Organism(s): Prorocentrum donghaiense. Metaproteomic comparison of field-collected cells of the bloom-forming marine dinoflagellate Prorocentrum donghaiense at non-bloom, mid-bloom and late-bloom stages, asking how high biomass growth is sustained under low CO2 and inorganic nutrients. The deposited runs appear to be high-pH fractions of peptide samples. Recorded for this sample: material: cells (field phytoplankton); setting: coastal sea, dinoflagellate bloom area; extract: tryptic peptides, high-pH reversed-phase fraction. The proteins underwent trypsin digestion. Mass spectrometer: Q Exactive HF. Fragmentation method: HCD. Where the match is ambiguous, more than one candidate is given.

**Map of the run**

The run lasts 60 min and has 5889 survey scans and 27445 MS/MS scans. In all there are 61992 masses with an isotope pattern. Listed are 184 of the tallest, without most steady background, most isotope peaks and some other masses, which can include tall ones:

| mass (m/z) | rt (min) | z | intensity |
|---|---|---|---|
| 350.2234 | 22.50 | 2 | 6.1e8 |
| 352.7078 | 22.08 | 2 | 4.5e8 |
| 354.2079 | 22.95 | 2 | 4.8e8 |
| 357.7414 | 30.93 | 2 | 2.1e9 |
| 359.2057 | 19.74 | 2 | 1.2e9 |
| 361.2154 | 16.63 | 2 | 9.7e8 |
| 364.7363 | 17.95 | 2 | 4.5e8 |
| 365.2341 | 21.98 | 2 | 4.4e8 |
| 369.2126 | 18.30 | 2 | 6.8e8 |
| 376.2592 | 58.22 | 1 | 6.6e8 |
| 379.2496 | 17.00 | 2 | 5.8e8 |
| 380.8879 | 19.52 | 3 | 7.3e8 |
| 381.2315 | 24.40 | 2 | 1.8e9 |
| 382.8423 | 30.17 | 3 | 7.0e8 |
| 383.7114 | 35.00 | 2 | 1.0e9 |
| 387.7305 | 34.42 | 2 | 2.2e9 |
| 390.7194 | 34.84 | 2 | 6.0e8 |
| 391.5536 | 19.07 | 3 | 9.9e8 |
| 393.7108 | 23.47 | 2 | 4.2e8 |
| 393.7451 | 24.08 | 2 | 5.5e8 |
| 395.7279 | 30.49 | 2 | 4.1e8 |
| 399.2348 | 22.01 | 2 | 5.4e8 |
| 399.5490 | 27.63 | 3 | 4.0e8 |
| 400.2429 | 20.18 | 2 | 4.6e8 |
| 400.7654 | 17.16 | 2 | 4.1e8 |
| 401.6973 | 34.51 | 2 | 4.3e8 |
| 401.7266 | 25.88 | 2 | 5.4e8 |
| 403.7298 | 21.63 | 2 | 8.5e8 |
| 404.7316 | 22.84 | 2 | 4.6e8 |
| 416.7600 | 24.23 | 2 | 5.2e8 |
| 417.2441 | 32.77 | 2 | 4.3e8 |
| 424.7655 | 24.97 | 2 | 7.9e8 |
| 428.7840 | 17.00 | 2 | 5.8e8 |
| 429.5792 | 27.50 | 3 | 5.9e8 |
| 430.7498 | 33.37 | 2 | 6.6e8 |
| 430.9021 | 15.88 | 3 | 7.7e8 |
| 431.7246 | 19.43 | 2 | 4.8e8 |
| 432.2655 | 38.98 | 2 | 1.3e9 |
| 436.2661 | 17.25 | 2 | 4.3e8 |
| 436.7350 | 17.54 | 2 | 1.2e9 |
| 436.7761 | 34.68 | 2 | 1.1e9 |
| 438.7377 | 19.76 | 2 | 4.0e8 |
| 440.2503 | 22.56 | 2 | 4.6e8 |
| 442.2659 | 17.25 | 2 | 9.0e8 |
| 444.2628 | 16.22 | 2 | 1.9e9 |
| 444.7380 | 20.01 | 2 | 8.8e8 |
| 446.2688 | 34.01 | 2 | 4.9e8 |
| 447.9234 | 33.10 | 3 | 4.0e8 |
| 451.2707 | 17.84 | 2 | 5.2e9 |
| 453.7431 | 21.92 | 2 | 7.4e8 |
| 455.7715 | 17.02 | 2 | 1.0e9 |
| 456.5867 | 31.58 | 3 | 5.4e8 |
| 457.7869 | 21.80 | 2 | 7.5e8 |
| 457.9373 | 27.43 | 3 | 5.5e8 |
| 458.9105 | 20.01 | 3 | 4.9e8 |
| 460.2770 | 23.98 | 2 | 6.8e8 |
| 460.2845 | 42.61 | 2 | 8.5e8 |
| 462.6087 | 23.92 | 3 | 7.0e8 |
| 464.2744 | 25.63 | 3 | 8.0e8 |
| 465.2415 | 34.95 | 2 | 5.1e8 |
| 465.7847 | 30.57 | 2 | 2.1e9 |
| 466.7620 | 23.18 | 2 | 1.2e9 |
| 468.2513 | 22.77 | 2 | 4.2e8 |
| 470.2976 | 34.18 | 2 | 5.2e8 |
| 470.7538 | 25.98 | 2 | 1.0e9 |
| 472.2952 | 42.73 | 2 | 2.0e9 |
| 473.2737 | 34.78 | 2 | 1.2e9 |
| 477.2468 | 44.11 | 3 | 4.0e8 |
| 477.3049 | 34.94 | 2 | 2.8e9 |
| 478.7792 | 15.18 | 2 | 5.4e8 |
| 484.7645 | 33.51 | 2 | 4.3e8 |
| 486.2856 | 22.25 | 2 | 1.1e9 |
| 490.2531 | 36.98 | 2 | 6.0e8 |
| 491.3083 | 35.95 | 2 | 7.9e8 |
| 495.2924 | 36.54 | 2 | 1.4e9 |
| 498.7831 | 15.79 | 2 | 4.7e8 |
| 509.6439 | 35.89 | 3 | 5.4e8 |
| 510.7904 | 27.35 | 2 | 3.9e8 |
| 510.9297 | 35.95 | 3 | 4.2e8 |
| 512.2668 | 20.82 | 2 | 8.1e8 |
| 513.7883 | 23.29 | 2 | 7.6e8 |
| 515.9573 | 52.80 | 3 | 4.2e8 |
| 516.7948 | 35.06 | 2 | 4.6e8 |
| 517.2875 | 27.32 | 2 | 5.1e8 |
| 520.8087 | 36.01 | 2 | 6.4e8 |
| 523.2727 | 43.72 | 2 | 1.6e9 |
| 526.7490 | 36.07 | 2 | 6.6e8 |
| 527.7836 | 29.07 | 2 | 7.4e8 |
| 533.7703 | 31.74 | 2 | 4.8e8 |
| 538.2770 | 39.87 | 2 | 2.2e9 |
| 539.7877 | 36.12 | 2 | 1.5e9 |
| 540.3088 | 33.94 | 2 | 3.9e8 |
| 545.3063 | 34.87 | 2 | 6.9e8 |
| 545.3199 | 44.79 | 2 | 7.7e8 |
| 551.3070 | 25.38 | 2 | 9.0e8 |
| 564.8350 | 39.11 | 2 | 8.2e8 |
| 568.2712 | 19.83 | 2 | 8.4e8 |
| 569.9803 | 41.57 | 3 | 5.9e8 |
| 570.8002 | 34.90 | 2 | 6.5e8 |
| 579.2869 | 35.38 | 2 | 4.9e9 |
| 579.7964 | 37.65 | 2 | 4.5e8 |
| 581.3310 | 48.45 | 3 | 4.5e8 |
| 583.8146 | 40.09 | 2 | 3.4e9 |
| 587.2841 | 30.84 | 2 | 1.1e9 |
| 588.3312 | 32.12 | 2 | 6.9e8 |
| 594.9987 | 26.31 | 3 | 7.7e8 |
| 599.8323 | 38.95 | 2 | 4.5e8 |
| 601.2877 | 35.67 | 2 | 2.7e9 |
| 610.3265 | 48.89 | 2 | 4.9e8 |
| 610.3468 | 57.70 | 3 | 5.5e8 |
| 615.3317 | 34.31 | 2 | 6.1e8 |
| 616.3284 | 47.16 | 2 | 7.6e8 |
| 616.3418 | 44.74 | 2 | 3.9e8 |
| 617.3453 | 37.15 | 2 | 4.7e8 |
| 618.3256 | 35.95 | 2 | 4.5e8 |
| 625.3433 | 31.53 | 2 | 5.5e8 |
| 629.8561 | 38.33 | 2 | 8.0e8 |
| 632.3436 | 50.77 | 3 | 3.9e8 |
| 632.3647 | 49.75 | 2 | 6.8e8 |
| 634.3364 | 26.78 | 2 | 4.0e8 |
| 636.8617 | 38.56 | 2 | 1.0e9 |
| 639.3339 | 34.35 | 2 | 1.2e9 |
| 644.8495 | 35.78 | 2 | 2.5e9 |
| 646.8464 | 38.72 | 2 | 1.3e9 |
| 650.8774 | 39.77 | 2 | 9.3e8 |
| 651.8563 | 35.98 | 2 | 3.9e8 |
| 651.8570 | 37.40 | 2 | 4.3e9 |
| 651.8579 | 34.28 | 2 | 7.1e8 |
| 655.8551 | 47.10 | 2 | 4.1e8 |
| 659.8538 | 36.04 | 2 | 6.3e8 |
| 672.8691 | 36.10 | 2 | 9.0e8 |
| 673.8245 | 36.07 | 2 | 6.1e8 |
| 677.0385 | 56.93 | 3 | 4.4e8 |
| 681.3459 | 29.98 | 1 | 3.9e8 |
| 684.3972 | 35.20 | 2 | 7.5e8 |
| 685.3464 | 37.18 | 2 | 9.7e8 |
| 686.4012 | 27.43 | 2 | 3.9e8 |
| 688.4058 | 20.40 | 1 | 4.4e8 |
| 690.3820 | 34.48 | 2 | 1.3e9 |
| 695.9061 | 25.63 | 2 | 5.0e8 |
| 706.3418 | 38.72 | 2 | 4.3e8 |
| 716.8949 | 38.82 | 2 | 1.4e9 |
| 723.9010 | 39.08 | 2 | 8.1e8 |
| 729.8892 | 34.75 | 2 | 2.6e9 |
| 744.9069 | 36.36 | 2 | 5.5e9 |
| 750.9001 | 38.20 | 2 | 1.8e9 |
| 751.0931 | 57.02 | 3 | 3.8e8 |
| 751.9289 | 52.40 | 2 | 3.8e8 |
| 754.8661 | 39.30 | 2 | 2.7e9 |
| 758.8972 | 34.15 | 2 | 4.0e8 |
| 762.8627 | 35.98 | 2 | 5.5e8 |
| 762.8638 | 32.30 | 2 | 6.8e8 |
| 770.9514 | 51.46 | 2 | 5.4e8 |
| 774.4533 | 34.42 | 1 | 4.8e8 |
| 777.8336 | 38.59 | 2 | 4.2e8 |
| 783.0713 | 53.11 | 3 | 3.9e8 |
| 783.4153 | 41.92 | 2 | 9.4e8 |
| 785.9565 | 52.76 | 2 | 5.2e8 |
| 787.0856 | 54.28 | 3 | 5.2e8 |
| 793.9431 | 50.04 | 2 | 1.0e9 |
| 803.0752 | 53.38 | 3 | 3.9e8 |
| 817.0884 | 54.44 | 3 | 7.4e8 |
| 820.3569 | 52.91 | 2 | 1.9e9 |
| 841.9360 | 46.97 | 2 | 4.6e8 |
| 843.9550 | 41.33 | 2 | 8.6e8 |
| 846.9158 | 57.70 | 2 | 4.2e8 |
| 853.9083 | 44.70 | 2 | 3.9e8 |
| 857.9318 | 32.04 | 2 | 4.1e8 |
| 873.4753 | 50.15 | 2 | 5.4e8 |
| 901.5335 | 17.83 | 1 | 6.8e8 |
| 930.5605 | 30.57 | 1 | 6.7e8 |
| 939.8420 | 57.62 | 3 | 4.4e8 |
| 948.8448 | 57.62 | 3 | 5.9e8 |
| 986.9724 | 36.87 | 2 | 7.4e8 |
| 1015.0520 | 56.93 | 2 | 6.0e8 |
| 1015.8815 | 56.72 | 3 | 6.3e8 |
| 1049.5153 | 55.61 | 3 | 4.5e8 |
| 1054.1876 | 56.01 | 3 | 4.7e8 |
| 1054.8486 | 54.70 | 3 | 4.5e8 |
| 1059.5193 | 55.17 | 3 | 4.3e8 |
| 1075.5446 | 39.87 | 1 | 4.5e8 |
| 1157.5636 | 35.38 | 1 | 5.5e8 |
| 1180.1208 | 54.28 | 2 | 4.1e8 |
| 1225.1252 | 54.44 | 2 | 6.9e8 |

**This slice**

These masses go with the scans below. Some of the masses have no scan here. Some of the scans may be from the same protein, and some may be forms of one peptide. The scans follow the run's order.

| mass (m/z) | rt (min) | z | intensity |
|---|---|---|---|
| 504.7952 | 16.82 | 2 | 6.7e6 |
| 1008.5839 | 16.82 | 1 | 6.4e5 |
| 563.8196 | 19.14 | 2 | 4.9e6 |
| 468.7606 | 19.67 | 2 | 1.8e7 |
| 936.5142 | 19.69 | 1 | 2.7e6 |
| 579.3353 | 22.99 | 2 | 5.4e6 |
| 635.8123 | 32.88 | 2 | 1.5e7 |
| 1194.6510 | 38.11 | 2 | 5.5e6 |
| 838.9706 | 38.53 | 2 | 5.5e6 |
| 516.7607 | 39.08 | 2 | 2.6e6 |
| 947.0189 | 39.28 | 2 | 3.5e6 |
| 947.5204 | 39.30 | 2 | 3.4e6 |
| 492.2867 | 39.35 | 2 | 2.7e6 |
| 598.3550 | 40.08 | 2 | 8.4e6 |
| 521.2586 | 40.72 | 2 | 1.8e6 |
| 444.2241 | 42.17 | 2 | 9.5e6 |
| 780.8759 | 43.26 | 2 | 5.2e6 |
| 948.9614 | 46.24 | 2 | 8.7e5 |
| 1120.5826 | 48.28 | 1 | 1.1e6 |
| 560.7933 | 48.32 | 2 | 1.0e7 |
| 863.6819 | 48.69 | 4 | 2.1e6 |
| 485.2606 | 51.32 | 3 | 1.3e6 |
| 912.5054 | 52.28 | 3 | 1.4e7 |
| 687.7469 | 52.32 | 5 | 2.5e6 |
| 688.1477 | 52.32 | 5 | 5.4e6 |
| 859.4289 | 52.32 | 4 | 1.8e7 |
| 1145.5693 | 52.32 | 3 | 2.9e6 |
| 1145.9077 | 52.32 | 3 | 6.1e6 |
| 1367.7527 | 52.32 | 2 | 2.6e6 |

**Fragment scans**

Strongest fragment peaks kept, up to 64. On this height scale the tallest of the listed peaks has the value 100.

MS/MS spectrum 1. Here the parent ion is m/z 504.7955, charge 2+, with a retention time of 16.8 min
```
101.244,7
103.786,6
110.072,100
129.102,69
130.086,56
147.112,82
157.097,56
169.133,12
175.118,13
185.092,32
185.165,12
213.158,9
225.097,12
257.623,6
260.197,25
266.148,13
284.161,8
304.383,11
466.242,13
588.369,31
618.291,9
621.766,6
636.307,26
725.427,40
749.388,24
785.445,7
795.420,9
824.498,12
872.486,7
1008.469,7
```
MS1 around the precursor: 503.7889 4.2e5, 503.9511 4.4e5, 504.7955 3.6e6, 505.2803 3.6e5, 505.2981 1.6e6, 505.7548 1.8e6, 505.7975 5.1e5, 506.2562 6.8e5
Candidates, best first:
* SPVHSQILK - 99%
Annotation: 147.112 is y1 +K; 260.197 is y2 +L; 588.369 is y5 +SQI; 725.427 is y6 +H; 824.498 is y7 +V; 185.092 is b2 +SP; 284.161 is b3 +V; 636.307 is b6 +HSQ; 749.388 is b7 +I; 129.102 is y1-18; 130.086 is y1-17; 266.148 is b3-18; 618.291 is b6-18; 157.097 is a2; 225.097 is HS internal; 466.242 is HSQI internal; 110.072 is Imm-H

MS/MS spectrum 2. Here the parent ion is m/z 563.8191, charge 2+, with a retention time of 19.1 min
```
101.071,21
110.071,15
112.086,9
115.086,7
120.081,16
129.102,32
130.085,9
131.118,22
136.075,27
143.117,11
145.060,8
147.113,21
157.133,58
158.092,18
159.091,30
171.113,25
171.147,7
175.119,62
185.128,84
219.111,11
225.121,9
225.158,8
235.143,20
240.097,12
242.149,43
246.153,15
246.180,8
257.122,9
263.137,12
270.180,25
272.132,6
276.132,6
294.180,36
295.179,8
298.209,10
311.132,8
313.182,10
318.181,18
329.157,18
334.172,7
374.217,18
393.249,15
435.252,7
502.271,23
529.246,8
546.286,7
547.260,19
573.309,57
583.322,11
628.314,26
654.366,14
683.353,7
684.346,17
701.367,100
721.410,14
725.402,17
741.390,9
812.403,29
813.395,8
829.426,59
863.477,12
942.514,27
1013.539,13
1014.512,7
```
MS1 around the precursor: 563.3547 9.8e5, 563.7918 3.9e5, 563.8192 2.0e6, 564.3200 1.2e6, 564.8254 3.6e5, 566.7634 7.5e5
Candidates, best first:
* LALQQAQQAR - 99%
Annotation: 175.119 is y1 +R; 246.153 is y2 +A; 374.217 is y3 +Q; 502.271 is y4 +Q; 573.309 is y5 +A; 701.367 is y6 +Q; 829.426 is y7 +Q; 942.514 is y8 +L; 1013.539 is y9 +A; 185.128 is b2 +LA; 298.209 is b3 +L; 158.092 is y1-17; 684.346 is y6-17; 812.403 is y7-17; 863.477 is b8-18; 157.133 is a2; 242.149 is LQ internal; 257.122 is QQ internal; 101.071 is Imm-Q; 112.086 is Imm-R-17

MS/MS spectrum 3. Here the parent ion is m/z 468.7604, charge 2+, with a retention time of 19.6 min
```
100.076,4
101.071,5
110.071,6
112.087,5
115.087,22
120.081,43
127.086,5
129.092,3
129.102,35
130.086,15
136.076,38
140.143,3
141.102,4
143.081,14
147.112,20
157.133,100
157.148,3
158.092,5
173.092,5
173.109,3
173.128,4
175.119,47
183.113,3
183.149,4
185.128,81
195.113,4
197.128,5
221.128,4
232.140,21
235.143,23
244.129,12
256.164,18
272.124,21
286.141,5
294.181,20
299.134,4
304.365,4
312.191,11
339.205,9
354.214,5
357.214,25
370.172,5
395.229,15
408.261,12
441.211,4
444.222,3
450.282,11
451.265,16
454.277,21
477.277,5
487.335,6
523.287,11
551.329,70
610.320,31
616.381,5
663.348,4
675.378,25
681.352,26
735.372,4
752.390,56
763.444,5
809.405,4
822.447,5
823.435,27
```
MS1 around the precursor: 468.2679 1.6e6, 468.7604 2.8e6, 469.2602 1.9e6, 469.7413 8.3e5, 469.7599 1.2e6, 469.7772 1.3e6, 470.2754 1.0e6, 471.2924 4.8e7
Candidates, best first:
* LAAASGATFK - 99%
Annotation: 147.112 is y1 +K; 294.181 is y2 +F; 395.229 is y3 +T; 523.287 is y5 +GA; 610.320 is y6 +S; 681.352 is y7 +A; 752.390 is y8 +A; 823.435 is y9 +A; 185.128 is b2 +LA; 256.164 is b3 +A; 129.102 is y1-18; 130.086 is y1-17; 663.348 is y7-18; 735.372 is y8-17; 157.133 is a2; 115.087 is AA-28 internal; 143.081 is AA internal; 173.092 is AT internal; 120.081 is Imm-F

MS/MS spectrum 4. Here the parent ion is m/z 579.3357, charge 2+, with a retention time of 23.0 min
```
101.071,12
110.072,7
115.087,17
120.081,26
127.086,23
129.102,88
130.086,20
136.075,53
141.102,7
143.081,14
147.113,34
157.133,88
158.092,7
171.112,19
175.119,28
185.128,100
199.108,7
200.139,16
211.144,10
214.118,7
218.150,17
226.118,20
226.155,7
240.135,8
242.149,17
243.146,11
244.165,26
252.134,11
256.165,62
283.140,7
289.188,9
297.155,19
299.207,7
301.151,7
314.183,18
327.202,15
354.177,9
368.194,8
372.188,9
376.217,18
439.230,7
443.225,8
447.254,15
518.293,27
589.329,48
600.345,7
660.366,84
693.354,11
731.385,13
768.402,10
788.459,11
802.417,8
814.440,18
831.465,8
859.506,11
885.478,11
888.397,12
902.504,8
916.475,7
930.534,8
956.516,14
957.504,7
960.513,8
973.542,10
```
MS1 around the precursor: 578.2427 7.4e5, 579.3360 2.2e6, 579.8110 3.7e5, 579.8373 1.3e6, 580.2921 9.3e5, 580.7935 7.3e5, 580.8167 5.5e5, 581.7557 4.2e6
Candidates, best first:
* ALAAK[+43.0058]AAAASAAK - 90%
Annotation: 147.113 is y1 +K; 218.150 is y2 +A; 289.188 is y3 +A; 376.217 is y4 +S; 447.254 is y5 +A; 518.293 is y6 +A; 589.329 is y7 +A; 660.366 is y8 +A; 831.465 is y9 +K[+43.0058]; 902.504 is y10 +A; 973.542 is y11 +A; 185.128 is b2 +AL; 256.165 is b3 +A; 327.202 is b4 +A; 129.102 is y1-18; 130.086 is y1-17; 200.139 is y2-18; 814.440 is y9-17; 885.478 is y10-17; 956.516 is y11-17; 157.133 is a2; 299.207 is a4; 115.087 is AA-28 internal; 143.081 is AA internal; 214.118 is AAA internal; 243.146 is AK[+43.0058] internal; 301.151 is AAAS internal; 314.183 is AAK[+43.0058] internal

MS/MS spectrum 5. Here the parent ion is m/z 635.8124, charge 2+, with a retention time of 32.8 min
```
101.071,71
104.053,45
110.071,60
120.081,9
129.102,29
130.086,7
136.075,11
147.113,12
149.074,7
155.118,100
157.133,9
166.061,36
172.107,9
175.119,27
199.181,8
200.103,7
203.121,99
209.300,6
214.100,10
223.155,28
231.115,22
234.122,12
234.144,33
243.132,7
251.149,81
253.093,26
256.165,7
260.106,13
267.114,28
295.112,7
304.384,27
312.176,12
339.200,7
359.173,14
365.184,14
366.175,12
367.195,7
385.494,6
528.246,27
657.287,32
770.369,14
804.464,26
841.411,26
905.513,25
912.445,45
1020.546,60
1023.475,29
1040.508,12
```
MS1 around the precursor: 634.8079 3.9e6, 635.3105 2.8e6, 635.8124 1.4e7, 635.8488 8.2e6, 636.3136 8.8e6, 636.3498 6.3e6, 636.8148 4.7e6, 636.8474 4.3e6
Candidates, best first:
* VMQAAIEYMSK - 99%
Annotation: 147.113 is y1 +K; 234.144 is y2 +S; 365.184 is y3 +M; 528.246 is y4 +Y; 657.287 is y5 +E; 770.369 is y6 +I; 841.411 is y7 +A; 912.445 is y8 +A; 1040.508 is y9 +Q; 231.115 is b2 +VM; 359.173 is b3 +Q; 129.102 is y1-18; 130.086 is y1-17; 1023.475 is y9-17; 203.121 is a2; 256.165 is AAI internal; 101.071 is Imm-Q; 104.053 is Imm-M; 136.075 is Imm-Y

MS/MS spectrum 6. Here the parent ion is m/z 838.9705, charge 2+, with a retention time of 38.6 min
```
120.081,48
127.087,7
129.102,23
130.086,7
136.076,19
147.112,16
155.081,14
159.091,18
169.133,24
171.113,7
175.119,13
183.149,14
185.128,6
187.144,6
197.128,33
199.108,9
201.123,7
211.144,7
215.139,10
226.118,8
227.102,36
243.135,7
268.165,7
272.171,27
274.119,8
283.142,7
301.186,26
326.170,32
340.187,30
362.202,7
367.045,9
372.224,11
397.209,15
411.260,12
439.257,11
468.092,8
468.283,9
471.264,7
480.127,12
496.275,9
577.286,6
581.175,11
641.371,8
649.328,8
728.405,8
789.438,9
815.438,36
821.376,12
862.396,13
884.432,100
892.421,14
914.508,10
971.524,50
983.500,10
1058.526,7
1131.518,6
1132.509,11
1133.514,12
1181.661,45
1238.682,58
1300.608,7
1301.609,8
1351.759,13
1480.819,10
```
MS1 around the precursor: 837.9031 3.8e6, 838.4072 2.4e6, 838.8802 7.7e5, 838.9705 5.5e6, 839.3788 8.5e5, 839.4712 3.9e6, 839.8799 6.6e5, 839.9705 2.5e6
Candidates, best first:
* VPELGPIGVSSGLAQPR - 99%
Annotation: 175.119 is y1 +R; 272.171 is y2 +P; 471.264 is y4 +AQ; 641.371 is y6 +GL; 728.405 is y7 +S; 815.438 is y8 +S; 914.508 is y9 +V; 971.524 is y10 +G; 1181.661 is y12 +PI; 1238.682 is y13 +G; 1351.759 is y14 +L; 1480.819 is y15 +E; 789.438 is y16^2 +P; 197.128 is b2 +VP; 326.170 is b3 +E; 439.257 is b4 +L; 496.275 is b5 +G; 169.133 is a2; 411.260 is a4; 468.283 is a5; 268.165 is LGP internal; 340.187 is PEL internal; 397.209 is PELG internal

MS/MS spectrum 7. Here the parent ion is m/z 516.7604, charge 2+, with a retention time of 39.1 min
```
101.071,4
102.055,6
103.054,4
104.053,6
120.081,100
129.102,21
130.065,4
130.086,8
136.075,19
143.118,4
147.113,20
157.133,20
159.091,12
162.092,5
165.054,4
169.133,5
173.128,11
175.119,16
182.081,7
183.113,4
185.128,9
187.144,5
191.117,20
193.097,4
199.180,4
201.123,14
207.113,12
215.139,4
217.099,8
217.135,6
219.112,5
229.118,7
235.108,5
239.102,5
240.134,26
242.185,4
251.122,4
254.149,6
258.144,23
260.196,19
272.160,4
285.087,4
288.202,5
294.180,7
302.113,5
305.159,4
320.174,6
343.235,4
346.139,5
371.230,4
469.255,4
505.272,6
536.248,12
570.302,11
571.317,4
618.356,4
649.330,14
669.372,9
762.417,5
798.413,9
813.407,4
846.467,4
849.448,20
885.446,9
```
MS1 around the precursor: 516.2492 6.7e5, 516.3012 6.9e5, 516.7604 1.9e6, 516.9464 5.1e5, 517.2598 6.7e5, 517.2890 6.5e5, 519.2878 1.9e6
Candidates, best first:
* FSEVTFFR - 99%
Annotation: 175.119 is y1 +R; 469.255 is y3 +FF; 570.302 is y4 +T; 669.372 is y5 +V; 798.413 is y6 +E; 885.446 is y7 +S; 235.108 is b2 +FS; 305.159 is y2-17; 217.099 is b2-18; 346.139 is b3-18; 207.113 is a2; 102.055 is Imm-E; 120.081 is Imm-F

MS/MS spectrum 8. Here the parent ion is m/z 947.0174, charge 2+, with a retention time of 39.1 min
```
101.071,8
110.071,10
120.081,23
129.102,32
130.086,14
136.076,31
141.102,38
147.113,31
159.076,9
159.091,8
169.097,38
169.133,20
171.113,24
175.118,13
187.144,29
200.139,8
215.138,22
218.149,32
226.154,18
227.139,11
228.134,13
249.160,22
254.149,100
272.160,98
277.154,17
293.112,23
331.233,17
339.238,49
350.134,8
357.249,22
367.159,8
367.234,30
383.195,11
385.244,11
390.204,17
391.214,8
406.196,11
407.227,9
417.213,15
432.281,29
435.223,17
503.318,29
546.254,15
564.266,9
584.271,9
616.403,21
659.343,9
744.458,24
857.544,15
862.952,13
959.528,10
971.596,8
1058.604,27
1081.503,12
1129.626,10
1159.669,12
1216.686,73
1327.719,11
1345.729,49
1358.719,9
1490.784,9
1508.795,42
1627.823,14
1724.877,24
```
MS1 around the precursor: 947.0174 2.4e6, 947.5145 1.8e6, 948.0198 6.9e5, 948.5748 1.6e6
Candidates, best first:
* IGTIYEGTSNIQLATIAK - 99%
Annotation: 147.113 is y1 +K; 218.149 is y2 +A; 331.233 is y3 +I; 432.281 is y4 +T; 503.318 is y5 +A; 616.403 is y6 +L; 744.458 is y7 +Q; 857.544 is y8 +I; 971.596 is y9 +N; 1159.669 is y11 +TS; 1216.686 is y12 +G; 1345.729 is y13 +E; 1508.795 is y14 +Y; 171.113 is b2 +IG; 272.160 is b3 +T; 385.244 is b4 +I; 129.102 is y1-18; 130.086 is y1-17; 200.139 is y2-18; 1327.719 is y13-18; 1490.784 is y14-18; 254.149 is b3-18; 367.234 is b4-18; 659.343 is b6-18; 357.249 is a4; 159.076 is GT internal; 187.144 is TI-28 internal; 215.138 is TI internal; 228.134 is NI internal; 249.160 is IY-28 internal; 277.154 is IY internal; 293.112 is YE internal; 350.134 is YEG internal; 406.196 is IYE internal; 435.223 is GTIY internal; 101.071 is Imm-Q; 136.076 is Imm-Y

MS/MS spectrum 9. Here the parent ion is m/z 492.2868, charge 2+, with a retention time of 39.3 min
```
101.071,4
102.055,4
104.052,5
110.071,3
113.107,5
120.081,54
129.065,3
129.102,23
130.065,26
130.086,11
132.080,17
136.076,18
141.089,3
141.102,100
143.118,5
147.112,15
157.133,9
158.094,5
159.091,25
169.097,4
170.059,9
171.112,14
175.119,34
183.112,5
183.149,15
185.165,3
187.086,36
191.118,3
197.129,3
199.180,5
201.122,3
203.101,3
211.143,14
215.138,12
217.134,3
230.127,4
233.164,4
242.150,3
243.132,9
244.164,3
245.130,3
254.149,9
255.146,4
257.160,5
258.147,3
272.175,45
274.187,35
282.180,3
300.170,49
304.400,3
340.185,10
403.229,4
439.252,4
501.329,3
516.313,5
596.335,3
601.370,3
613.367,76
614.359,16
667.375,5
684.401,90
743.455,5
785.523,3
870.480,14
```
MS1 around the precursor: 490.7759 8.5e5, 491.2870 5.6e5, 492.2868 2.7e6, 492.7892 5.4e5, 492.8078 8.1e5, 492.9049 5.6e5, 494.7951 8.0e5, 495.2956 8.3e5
Candidates, best first:
* LWAPLEVR - 99%
Annotation: 175.119 is y1 +R; 274.187 is y2 +V; 403.229 is y3 +E; 516.313 is y4 +L; 613.367 is y5 +P; 684.401 is y6 +A; 870.480 is y7 +W; 300.170 is b2 +LW; 158.094 is y1-17; 257.160 is y2-17; 596.335 is y5-17; 667.375 is y6-17; 272.175 is a2; 141.102 is AP-28 internal; 169.097 is AP internal; 183.149 is PL-28 internal; 211.143 is PL internal; 215.138 is LE-28 internal; 243.132 is LE internal; 282.180 is APL internal; 340.185 is PLE internal; 439.252 is PLEV internal; 102.055 is Imm-E; 159.091 is Imm-W

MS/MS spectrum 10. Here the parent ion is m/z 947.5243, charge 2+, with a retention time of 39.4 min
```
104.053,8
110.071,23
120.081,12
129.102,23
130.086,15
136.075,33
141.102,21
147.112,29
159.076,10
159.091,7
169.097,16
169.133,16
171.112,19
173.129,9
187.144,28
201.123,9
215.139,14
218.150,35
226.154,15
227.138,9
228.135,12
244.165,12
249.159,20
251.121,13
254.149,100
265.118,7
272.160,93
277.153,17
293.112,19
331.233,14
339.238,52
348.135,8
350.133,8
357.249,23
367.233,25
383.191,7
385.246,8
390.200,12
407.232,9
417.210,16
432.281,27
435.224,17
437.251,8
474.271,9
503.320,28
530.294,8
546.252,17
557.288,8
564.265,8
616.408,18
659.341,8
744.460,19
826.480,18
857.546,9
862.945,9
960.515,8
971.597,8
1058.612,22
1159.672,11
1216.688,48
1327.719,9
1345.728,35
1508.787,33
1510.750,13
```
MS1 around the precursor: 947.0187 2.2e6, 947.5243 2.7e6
Candidates, best first:
* IGTIYEGTSNIQLATIAK as its M+1 isotope - 99%
Annotation: 147.112 is y1 +K; 218.150 is y2 +A; 331.233 is y3 +I; 432.281 is y4 +T; 503.320 is y5 +A; 744.460 is y7 +QL; 857.546 is y8 +I; 1058.612 is y10 +SN; 1159.672 is y11 +T; 1216.688 is y12 +G; 1345.728 is y13 +E; 1508.787 is y14 +Y; 171.112 is b2 +IG; 272.160 is b3 +T; 385.246 is b4 +I; 129.102 is y1-18; 130.086 is y1-17; 201.123 is y2-17; 1327.719 is y13-18; 254.149 is b3-18; 367.233 is b4-18; 530.294 is b5-18; 659.341 is b6-18; 244.165 is a3; 357.249 is a4; 159.076 is GT internal; 187.144 is TI-28 internal; 215.139 is TI internal; 228.135 is NI internal; 249.159 is IY-28 internal; 265.118 is YE-28 internal; 277.153 is IY internal; 293.112 is YE internal; 350.133 is YEG internal; 435.224 is GTIY internal; 136.075 is Imm-Y

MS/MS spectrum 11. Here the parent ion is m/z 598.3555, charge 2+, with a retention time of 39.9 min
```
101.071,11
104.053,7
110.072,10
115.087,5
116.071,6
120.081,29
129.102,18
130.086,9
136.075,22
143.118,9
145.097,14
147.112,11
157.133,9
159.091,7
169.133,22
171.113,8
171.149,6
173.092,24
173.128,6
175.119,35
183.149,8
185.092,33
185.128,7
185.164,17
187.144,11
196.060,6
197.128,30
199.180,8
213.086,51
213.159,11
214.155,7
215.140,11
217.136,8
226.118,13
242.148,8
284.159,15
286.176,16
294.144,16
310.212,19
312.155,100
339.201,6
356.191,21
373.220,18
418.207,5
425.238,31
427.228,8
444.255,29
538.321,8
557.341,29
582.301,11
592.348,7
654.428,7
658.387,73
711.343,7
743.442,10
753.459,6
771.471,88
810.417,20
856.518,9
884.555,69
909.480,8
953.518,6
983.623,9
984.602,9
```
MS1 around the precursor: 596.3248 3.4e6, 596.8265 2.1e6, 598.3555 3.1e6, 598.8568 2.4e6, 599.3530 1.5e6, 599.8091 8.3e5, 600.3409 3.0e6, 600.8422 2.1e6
Candidates, best first:
* DPVLLTLAPTR - 99%
Annotation: 175.119 is y1 +R; 373.220 is y3 +PT; 444.255 is y4 +A; 557.341 is y5 +L; 658.387 is y6 +T; 771.471 is y7 +L; 884.555 is y8 +L; 983.623 is y9 +V; 213.086 is b2 +DP; 312.155 is b3 +V; 425.238 is b4 +L; 538.321 is b5 +L; 356.191 is y3-17; 427.228 is y4-17; 753.459 is y7-18; 294.144 is b3-18; 185.092 is a2; 284.159 is a3; 157.133 is LA-28 internal; 169.133 is PV-28 internal; 185.128 is LA internal; 185.164 is VL-28 internal; 187.144 is LT-28 internal; 197.128 is PV internal; 213.159 is VL internal; 215.140 is LT internal; 286.176 is TLA internal; 310.212 is PVL internal

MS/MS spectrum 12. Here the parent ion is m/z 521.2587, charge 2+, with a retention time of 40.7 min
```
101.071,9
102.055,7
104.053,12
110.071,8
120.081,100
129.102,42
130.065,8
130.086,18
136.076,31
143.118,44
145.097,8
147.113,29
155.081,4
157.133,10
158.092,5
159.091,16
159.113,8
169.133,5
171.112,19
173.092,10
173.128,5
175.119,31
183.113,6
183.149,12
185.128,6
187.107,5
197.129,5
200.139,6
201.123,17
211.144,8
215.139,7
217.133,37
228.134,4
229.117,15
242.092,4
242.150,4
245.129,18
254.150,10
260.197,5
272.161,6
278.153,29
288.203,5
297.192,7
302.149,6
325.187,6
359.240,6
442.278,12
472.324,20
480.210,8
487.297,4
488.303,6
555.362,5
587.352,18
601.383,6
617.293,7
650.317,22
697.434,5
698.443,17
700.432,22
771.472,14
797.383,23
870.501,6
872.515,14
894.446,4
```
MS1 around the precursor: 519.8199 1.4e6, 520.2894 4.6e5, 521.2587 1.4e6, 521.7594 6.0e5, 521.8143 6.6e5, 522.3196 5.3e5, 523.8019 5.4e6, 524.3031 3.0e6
Candidates, best first:
* FPFGISDMK - 99%
Annotation: 147.113 is y1 +K; 278.153 is y2 +M; 480.210 is y4 +SD; 650.317 is y6 +GI; 797.383 is y7 +F; 894.446 is y8 +P; 245.129 is b2 +FP; 129.102 is y1-18; 130.086 is y1-17; 217.133 is a2; 302.149 is PFG internal; 617.293 is PFGISD internal; 104.053 is Imm-M; 120.081 is Imm-F

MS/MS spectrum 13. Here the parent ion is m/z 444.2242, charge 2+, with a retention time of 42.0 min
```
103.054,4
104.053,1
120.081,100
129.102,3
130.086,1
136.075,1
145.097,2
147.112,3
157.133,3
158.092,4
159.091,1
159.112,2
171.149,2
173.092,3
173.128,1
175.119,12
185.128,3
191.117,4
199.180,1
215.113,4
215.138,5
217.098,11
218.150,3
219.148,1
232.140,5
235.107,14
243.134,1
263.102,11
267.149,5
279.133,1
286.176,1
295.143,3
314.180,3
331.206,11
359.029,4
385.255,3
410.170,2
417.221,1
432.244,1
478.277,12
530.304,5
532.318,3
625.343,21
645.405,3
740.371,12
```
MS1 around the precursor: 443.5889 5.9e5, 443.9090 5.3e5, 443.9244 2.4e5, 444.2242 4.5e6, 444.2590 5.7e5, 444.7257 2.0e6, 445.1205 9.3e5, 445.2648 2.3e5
Candidates, best first:
* FDFFVGR - 99%
Annotation: 175.119 is y1 +R; 232.140 is y2 +G; 331.206 is y3 +V; 478.277 is y4 +F; 625.343 is y5 +F; 740.371 is y6 +D; 263.102 is b2 +FD; 410.170 is b3 +F; 158.092 is y1-17; 215.113 is y2-17; 314.180 is y3-17; 235.107 is a2; 267.149 is FF-28 internal; 295.143 is FF internal; 120.081 is Imm-F

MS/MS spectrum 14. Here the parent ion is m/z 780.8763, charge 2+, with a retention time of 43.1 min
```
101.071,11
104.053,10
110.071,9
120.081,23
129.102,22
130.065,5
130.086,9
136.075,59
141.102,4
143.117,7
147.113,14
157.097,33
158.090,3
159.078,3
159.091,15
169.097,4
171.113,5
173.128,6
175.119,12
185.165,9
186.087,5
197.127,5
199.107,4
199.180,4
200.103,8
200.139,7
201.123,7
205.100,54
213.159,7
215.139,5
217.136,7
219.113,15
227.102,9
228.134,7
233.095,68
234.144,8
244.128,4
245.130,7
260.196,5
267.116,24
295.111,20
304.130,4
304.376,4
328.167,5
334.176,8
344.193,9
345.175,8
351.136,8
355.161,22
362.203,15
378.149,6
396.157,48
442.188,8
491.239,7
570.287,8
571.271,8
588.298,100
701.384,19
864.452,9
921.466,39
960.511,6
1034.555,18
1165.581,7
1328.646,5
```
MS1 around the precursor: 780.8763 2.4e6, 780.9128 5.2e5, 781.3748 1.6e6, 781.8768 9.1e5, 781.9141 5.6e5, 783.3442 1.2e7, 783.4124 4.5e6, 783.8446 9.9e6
Candidates, best first: unidentified

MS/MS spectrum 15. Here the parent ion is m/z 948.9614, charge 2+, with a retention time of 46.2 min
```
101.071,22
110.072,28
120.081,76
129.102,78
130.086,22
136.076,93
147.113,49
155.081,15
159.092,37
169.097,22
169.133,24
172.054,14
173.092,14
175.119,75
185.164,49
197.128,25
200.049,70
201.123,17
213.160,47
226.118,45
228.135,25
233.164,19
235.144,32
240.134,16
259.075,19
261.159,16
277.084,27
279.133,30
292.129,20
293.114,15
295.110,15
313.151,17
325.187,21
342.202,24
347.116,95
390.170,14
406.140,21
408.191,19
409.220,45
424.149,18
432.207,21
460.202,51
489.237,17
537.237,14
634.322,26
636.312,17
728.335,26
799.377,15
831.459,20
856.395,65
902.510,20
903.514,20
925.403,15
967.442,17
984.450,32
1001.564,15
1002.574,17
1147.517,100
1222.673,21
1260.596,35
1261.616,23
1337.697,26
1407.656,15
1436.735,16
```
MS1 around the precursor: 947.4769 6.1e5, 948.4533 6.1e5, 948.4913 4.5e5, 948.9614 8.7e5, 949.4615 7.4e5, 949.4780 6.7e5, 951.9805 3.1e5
Candidates, best first:
* VLEM[+15.9949]FIYQGAGFDYAR as its M+1 isotope - 90%
Annotation: 175.119 is y1 +R; 409.220 is y3 +YA; 728.335 is y6 +GFD; 799.377 is y7 +A; 856.395 is y8 +G; 984.450 is y9 +Q; 1147.517 is y10 +Y; 1260.596 is y11 +I; 1407.656 is y12 +F; 213.160 is b2 +VL; 342.202 is b3 +E; 489.237 is b4 +M[+15.9949]; 185.164 is a2; 390.170 is LEM[+15.9949] internal; 408.191 is M[+15.9949]FI internal; 537.237 is LEM[+15.9949]F internal; 101.071 is Imm-Q; 120.081 is Imm-F; 136.076 is Imm-Y

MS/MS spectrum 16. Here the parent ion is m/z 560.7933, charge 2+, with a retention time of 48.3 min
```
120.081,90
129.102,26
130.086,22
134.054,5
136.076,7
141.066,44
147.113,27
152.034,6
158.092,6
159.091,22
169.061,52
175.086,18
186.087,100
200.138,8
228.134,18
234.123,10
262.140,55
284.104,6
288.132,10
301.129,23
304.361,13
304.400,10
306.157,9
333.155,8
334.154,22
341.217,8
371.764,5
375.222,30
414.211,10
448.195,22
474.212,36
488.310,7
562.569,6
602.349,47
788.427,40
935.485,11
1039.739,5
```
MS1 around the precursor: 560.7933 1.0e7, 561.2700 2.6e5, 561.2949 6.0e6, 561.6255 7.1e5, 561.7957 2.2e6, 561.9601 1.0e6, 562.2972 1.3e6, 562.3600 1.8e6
Candidates, best first:
* ANFWNLIDK - 99%
Annotation: 147.113 is y1 +K; 262.140 is y2 +D; 375.222 is y3 +I; 488.310 is y4 +L; 602.349 is y5 +N; 788.427 is y6 +W; 935.485 is y7 +F; 186.087 is b2 +AN; 333.155 is b3 +F; 129.102 is y1-18; 130.086 is y1-17; 169.061 is b2-17; 158.092 is a2; 200.138 is NL-28 internal; 228.134 is NL internal; 301.129 is WN internal; 306.157 is FW-28 internal; 334.154 is FW internal; 341.217 is NLI internal; 414.211 is WNL internal; 448.195 is NFW internal; 120.081 is Imm-F; 159.091 is Imm-W

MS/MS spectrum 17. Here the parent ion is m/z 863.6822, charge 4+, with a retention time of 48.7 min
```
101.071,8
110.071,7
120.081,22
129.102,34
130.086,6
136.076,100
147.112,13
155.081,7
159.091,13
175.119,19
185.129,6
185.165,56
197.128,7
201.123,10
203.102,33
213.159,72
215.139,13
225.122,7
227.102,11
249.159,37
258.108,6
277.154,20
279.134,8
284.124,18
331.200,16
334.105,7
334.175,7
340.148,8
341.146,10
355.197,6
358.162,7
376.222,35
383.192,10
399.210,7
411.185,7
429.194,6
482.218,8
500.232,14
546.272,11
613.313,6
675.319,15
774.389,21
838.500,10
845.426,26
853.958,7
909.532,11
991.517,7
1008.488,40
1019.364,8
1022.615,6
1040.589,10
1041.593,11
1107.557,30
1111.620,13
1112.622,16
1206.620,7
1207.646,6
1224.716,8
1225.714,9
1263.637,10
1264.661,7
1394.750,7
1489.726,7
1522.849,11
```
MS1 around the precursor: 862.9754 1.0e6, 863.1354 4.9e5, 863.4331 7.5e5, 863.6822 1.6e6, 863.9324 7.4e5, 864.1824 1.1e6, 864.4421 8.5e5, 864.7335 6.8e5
Candidates, best first:
* VLYLGGASGTTVSHVSDM[+15.9949]IGPEGVVYAVEFSHR as its M+1 isotope - 80%
* VLYLGGASGTTVSH[+15.9949]VSDMIGPEGVVYAVEFSHR as its M+1 isotope - 10%
Annotation under the best match: 175.119 is y1 +R; 399.210 is y3 +SH; 546.272 is y4 +F; 675.319 is y5 +E; 774.389 is y6 +V; 845.426 is y7 +A; 1008.488 is y8 +Y; 1107.557 is y9 +V; 1263.637 is y11 +GV; 213.159 is b2 +VL; 376.222 is b3 +Y; 185.165 is a2; 155.081 is GP internal; 201.123 is TV internal; 203.102 is TT internal; 227.102 is PE internal; 249.159 is LY-28 internal; 277.154 is LY internal; 284.124 is GPE internal; 334.175 is YLG internal; 341.146 is GPEG internal; 383.192 is PEGV internal; 110.071 is Imm-H; 120.081 is Imm-F; 136.076 is Imm-Y

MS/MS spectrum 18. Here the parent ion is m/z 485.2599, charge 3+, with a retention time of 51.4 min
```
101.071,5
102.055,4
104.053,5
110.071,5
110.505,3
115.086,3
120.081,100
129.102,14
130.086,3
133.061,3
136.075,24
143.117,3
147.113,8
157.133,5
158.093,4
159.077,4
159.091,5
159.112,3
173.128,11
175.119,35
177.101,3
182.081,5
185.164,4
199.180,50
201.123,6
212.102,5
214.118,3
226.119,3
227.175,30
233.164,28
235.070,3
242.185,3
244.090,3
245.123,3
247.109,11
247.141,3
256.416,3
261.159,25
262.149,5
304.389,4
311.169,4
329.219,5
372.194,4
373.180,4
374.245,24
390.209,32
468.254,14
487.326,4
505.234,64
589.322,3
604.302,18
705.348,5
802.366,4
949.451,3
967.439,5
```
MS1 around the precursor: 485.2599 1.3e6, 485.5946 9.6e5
Candidates, best first:
* IIFLFDTVDQSR - 99%
Annotation: 175.119 is y1 +R; 262.149 is y2 +S; 390.209 is y3 +Q; 505.234 is y4 +D; 604.302 is y5 +V; 705.348 is y6 +T; 967.439 is y8 +FD; 227.175 is b2 +II; 374.245 is b3 +F; 487.326 is b4 +L; 158.093 is y1-17; 245.123 is y2-17; 372.194 is y3-18; 373.180 is y3-17; 802.366 is y7-18; 199.180 is a2; 173.128 is TV-28 internal; 201.123 is TV internal; 233.164 is IF-28 internal; 244.090 is DQ internal; 261.159 is IF internal; 101.071 is Imm-Q; 120.081 is Imm-F

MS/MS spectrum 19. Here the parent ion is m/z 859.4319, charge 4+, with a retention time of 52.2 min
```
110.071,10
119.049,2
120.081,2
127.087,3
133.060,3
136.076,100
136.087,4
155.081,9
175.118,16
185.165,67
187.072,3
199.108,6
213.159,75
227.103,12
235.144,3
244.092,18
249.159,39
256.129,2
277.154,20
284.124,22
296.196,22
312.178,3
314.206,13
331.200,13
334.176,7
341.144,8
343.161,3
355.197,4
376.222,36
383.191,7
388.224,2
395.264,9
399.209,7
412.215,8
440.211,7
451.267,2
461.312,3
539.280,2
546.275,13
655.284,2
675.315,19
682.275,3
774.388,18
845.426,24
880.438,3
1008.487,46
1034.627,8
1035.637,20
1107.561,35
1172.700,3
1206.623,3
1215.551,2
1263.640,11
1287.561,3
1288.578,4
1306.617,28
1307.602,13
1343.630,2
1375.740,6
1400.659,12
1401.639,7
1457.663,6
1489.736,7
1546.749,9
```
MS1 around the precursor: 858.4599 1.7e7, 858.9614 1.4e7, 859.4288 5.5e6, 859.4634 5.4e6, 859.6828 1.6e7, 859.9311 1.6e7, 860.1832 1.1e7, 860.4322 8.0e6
Candidates, best first:
* VLYLGGASGTTVSHVSDMIGPEGVVYAVEFSHR - 90%
Annotation: 175.118 is y1 +R; 312.178 is y2 +H; 399.209 is y3 +S; 546.275 is y4 +F; 675.315 is y5 +E; 774.388 is y6 +V; 845.426 is y7 +A; 1008.487 is y8 +Y; 1107.561 is y9 +V; 1263.640 is y11 +GV; 1489.736 is y13 +PE; 1546.749 is y14 +G; 213.159 is b2 +VL; 376.222 is b3 +Y; 1206.623 is b13; 185.165 is a2; 127.087 is GP-28 internal; 155.081 is GP internal; 187.072 is EG internal; 199.108 is PE-28 internal; 227.103 is PE internal; 249.159 is LY-28 internal; 277.154 is LY internal; 284.124 is GPE internal; 334.176 is YLG internal; 341.144 is GPEG internal; 383.191 is PEGV internal; 110.071 is Imm-H; 120.081 is Imm-F; 136.076 is Imm-Y

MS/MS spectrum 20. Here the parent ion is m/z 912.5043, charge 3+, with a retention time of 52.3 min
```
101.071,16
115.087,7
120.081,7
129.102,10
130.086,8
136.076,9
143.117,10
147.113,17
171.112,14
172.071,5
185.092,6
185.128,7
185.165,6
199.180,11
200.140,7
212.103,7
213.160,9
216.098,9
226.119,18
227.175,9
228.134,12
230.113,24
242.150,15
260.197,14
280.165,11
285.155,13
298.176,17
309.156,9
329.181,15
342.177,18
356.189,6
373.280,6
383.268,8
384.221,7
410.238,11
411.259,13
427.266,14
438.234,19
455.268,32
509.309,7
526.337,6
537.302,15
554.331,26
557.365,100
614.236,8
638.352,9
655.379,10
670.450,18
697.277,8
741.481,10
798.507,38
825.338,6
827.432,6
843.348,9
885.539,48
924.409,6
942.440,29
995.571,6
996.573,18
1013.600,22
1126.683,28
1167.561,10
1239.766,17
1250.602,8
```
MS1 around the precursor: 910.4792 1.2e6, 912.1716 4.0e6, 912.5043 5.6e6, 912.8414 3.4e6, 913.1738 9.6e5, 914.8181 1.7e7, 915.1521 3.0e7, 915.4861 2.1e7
Candidates, best first:
* AVGNIVTGDDPQTQVILQSGALPSLLK as its M+1 isotope - 98%
Annotation: 147.113 is y1 +K; 260.197 is y2 +L; 373.280 is y3 +L; 557.365 is y5 +PS; 670.450 is y6 +L; 741.481 is y7 +A; 798.507 is y8 +G; 885.539 is y9 +S; 1013.600 is y10 +Q; 1126.683 is y11 +L; 1239.766 is y12 +I; 171.112 is b2 +AV; 228.134 is b3 +G; 342.177 is b4 +N; 554.331 is b6 +IV; 655.379 is b7 +T; 827.432 is b9 +GD; 1167.561 is b12 +DPQ; 129.102 is y1-18; 130.086 is y1-17; 996.573 is y10-17; 438.234 is b5-17; 537.302 is b6-17; 638.352 is b7-17; 1250.602 is b13-18; 143.117 is a2; 200.140 is a3; 526.337 is a6; 172.071 is GN internal; 185.092 is PS internal; 185.128 is AL internal; 185.165 is IV-28 internal; 199.180 is IL-28 internal; 212.103 is QT-18 internal; 213.160 is IV internal; 216.098 is QS internal; 226.119 is PQ internal; 227.175 is IL internal; 230.113 is QT internal; 242.150 is LQ internal; 280.165 is LPS-18 internal; 285.155 is GNI internal; 298.176 is LPS internal; 329.181 is TQV internal; 384.221 is VGNI internal; 411.259 is LPSL internal; 101.071 is Imm-Q

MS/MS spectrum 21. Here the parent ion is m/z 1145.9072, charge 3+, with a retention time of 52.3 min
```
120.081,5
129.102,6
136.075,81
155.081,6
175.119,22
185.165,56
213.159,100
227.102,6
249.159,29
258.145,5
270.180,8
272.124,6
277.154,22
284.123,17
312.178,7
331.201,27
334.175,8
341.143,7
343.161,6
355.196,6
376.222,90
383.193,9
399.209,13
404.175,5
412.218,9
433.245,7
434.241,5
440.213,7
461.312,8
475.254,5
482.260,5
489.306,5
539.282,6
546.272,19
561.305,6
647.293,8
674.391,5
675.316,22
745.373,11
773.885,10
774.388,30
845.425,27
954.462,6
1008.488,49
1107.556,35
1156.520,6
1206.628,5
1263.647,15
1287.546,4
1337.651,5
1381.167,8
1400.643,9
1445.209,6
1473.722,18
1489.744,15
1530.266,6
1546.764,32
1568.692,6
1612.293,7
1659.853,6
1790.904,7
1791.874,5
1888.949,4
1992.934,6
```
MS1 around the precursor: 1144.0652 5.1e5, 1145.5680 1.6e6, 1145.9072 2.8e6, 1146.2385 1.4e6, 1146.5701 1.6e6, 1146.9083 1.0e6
Candidates, best first:
* VLYLGGASGTTVSHVSDMIGPEGVVYAVEFSHR as its M+1 isotope - 99%
Annotation: 175.119 is y1 +R; 312.178 is y2 +H; 399.209 is y3 +S; 546.272 is y4 +F; 675.316 is y5 +E; 774.388 is y6 +V; 845.425 is y7 +A; 1008.488 is y8 +Y; 1107.556 is y9 +V; 1263.647 is y11 +GV; 1489.744 is y13 +PE; 745.373 is y13^2; 1546.764 is y14 +G; 773.885 is y14^2; 1659.853 is y15 +I; 1790.904 is y16 +M; 1992.934 is y18 +SD; 1337.651 is y25^2; 1381.167 is y26^2 +S; 213.159 is b2 +VL; 376.222 is b3 +Y; 489.306 is b4 +L; 674.391 is b7 +GGA; 1206.628 is b13; 1888.949 is b19; 1445.209 is b29^2; 185.165 is a2; 461.312 is a4; 155.081 is GP internal; 227.102 is PE internal; 249.159 is LY-28 internal; 277.154 is LY internal; 284.123 is GPE internal; 334.175 is YLG internal; 341.143 is GPEG internal; 383.193 is PEGV internal; 433.245 is VVYA internal; 482.260 is PEGVV internal; 120.081 is Imm-F; 136.075 is Imm-Y

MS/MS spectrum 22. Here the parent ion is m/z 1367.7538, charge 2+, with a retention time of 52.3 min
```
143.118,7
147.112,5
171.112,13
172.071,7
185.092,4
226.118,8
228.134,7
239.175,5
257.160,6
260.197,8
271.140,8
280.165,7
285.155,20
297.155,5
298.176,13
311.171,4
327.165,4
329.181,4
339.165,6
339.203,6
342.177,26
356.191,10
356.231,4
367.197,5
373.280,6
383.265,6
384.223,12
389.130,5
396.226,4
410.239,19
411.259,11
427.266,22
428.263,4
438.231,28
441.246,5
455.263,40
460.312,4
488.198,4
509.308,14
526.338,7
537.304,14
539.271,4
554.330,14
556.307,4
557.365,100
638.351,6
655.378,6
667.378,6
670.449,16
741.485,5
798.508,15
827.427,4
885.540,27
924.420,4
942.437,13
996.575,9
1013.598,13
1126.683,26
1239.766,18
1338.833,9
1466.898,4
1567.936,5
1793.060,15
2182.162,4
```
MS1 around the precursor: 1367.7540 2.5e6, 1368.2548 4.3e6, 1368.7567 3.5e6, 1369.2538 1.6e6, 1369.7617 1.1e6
Candidates, best first:
* AVGNIVTGDDPQTQVILQSGALPSLLK - 99%
Annotation: 147.112 is y1 +K; 260.197 is y2 +L; 373.280 is y3 +L; 460.312 is y4 +S; 557.365 is y5 +P; 670.449 is y6 +L; 741.485 is y7 +A; 798.508 is y8 +G; 885.540 is y9 +S; 1013.598 is y10 +Q; 1126.683 is y11 +L; 1239.766 is y12 +I; 1338.833 is y13 +V; 1466.898 is y14 +Q; 1567.936 is y15 +T; 1793.060 is y17 +PQ; 171.112 is b2 +AV; 228.134 is b3 +G; 342.177 is b4 +N; 455.263 is b5 +I; 554.330 is b6 +V; 655.378 is b7 +T; 827.427 is b9 +GD; 996.575 is y10-17; 438.231 is b5-17; 537.304 is b6-17; 638.351 is b7-17; 143.118 is a2; 427.266 is a5; 526.338 is a6; 172.071 is GN internal; 185.092 is PS internal; 226.118 is PQ internal; 271.140 is VGN internal; 280.165 is LPS-18 internal; 285.155 is GNI internal; 298.176 is LPS internal; 311.171 is TQV-18 internal; 327.165 is PQT internal; 329.181 is TQV internal; 339.203 is GALP internal; 384.223 is VGNI internal; 389.130 is TGDD internal; 411.259 is LPSL internal; 667.378 is PQTQVI internal

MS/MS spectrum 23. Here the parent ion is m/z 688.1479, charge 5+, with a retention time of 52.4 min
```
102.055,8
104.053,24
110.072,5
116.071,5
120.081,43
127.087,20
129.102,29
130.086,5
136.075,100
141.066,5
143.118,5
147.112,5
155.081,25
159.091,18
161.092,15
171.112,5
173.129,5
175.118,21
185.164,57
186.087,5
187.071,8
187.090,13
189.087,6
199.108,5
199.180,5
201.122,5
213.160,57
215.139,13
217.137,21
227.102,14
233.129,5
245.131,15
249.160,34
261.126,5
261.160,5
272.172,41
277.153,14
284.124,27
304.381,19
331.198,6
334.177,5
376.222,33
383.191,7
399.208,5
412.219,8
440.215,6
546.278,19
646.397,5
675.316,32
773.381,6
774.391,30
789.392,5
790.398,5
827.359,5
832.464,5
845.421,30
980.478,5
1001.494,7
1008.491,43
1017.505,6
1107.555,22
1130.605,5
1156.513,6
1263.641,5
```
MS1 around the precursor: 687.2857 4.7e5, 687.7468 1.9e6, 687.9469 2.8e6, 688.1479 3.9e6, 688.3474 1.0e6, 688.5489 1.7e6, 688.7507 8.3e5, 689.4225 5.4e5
Candidates, best first:
* VLYLGGASGTTVSHVSDMIGPEGVVYAVEFSHR as its M+2 isotope - 90%
Annotation: 175.118 is y1 +R; 399.208 is y3 +SH; 546.278 is y4 +F; 675.316 is y5 +E; 774.391 is y6 +V; 845.421 is y7 +A; 1008.491 is y8 +Y; 1107.555 is y9 +V; 1263.641 is y11 +GV; 213.160 is b2 +VL; 376.222 is b3 +Y; 185.164 is a2; 127.087 is GP-28 internal; 143.118 is LG-28 internal; 155.081 is GP internal; 171.112 is LG internal; 173.129 is TV-28 internal; 186.087 is GGA internal; 187.071 is EG internal; 199.108 is PE-28 internal; 201.122 is TV internal; 217.137 is MI-28 internal; 227.102 is PE internal; 245.131 is MI internal; 249.160 is LY-28 internal; 277.153 is LY internal; 284.124 is GPE internal; 334.177 is YLG internal; 383.191 is PEGV internal; 102.055 is Imm-E; 104.053 is Imm-M; 110.072 is Imm-H; 120.081 is Imm-F; 136.075 is Imm-Y

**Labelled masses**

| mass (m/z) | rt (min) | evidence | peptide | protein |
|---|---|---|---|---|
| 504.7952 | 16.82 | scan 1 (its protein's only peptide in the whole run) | SPVHSQILK | Major facilitator superfamily (MFS) profile domain-containing protein (A0ABN9PX34) (rests on one peptide) |
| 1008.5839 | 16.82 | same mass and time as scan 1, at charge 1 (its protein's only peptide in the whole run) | SPVHSQILK | Major facilitator superfamily (MFS) profile domain-containing protein (A0ABN9PX34) (rests on one peptide) |
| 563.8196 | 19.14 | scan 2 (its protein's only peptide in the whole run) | LALQQAQQAR | Uncharacterized protein (A0ABN9TR67) (rests on one peptide) |
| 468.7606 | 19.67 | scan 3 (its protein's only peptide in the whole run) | LAAASGATFK | Serine/threonine-protein phosphatase PGAM5, mitochondrial (A0ABN9X3K6) (rests on one peptide) |
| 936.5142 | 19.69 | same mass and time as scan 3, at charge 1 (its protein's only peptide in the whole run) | LAAASGATFK | Serine/threonine-protein phosphatase PGAM5, mitochondrial (A0ABN9X3K6) (rests on one peptide) |
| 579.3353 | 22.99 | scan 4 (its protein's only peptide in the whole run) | ALAAK[+43.0058]AAAASAAK | Uncharacterized protein (A0ABN9SRE8) (rests on one peptide) |
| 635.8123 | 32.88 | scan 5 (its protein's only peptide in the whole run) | VMQAAIEYMSK | PUM-HD domain-containing protein (A0ABN9PGJ8) (rests on one peptide) |
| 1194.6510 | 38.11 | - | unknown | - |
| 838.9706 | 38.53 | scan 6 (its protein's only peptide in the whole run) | VPELGPIGVSSGLAQPR | homogentisate 1,2-dioxygenase (A0ABN9TXN7) (rests on one peptide) |
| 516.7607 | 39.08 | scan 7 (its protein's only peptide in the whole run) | FSEVTFFR | HIT domain-containing protein (A0ABN9WS23) (rests on one peptide) |
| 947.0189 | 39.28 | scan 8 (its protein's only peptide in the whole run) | IGTIYEGTSNIQLATIAK | short-chain 2-methylacyl-CoA dehydrogenase (A0ABN9V3I7) (rests on one peptide) |
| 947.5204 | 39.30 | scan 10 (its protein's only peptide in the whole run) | IGTIYEGTSNIQLATIAK as its M+1 isotope | short-chain 2-methylacyl-CoA dehydrogenase (A0ABN9V3I7) (rests on one peptide) |
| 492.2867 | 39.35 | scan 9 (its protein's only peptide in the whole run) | LWAPLEVR | AMP-dependent synthetase/ligase domain-containing protein (A0ABN9RSG0) (rests on one peptide) |
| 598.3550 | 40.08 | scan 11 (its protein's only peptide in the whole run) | DPVLLTLAPTR | Helicase ATP-binding domain-containing protein (A0ABN9VIB7) (rests on one peptide) |
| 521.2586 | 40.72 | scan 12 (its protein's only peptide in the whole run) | FPFGISDMK | Uncharacterized protein (A0ABN9VTR4) (rests on one peptide) |
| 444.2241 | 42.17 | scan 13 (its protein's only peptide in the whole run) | FDFFVGR | PARP (A0ABN9SF49) (rests on one peptide) |
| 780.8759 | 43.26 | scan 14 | unknown | - |
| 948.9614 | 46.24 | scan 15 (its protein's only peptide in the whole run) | VLEM[+15.9949]FIYQGAGFDYAR as its M+1 isotope | Molecular chaperone HtpG (A0ABN9UKI9) (rests on one peptide) |
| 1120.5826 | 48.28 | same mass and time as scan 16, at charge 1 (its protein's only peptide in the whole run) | ANFWNLIDK | GOST seven transmembrane domain-containing protein (A0ABN9VLV5) (rests on one peptide) |
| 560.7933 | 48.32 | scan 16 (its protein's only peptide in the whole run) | ANFWNLIDK | GOST seven transmembrane domain-containing protein (A0ABN9VLV5) (rests on one peptide) |
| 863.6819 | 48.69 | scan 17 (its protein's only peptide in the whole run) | VLYLGGASGTTVSHVSDM[+15.9949]IGPEGVVYAVEFSHR as its M+1 isotope (site uncertain) | rRNA 2'-O-methyltransferase fibrillarin (A0ABN9VE76) (rests on one peptide) |
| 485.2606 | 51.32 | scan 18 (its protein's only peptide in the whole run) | IIFLFDTVDQSR | Phosphoribosyltransferase domain-containing protein (A0ABN9UB89) (rests on one peptide) |
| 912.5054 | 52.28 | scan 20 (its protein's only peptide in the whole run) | AVGNIVTGDDPQTQVILQSGALPSLLK as its M+1 isotope | IBB domain-containing protein (A0ABN9VMX3) (rests on one peptide) |
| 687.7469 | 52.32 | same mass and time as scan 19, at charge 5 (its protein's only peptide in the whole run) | VLYLGGASGTTVSHVSDMIGPEGVVYAVEFSHR | rRNA 2'-O-methyltransferase fibrillarin (A0ABN9VE76) (rests on one peptide) |
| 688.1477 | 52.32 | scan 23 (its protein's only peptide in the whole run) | VLYLGGASGTTVSHVSDMIGPEGVVYAVEFSHR as its M+2 isotope | rRNA 2'-O-methyltransferase fibrillarin (A0ABN9VE76) (rests on one peptide) |
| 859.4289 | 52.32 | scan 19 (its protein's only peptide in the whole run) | VLYLGGASGTTVSHVSDMIGPEGVVYAVEFSHR | rRNA 2'-O-methyltransferase fibrillarin (A0ABN9VE76) (rests on one peptide) |
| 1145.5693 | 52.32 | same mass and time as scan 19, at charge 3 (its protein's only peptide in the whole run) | VLYLGGASGTTVSHVSDMIGPEGVVYAVEFSHR | rRNA 2'-O-methyltransferase fibrillarin (A0ABN9VE76) (rests on one peptide) |
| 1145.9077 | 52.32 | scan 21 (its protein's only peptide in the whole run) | VLYLGGASGTTVSHVSDMIGPEGVVYAVEFSHR as its M+1 isotope | rRNA 2'-O-methyltransferase fibrillarin (A0ABN9VE76) (rests on one peptide) |
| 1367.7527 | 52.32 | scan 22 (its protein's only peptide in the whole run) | AVGNIVTGDDPQTQVILQSGALPSLLK | IBB domain-containing protein (A0ABN9VMX3) (rests on one peptide) |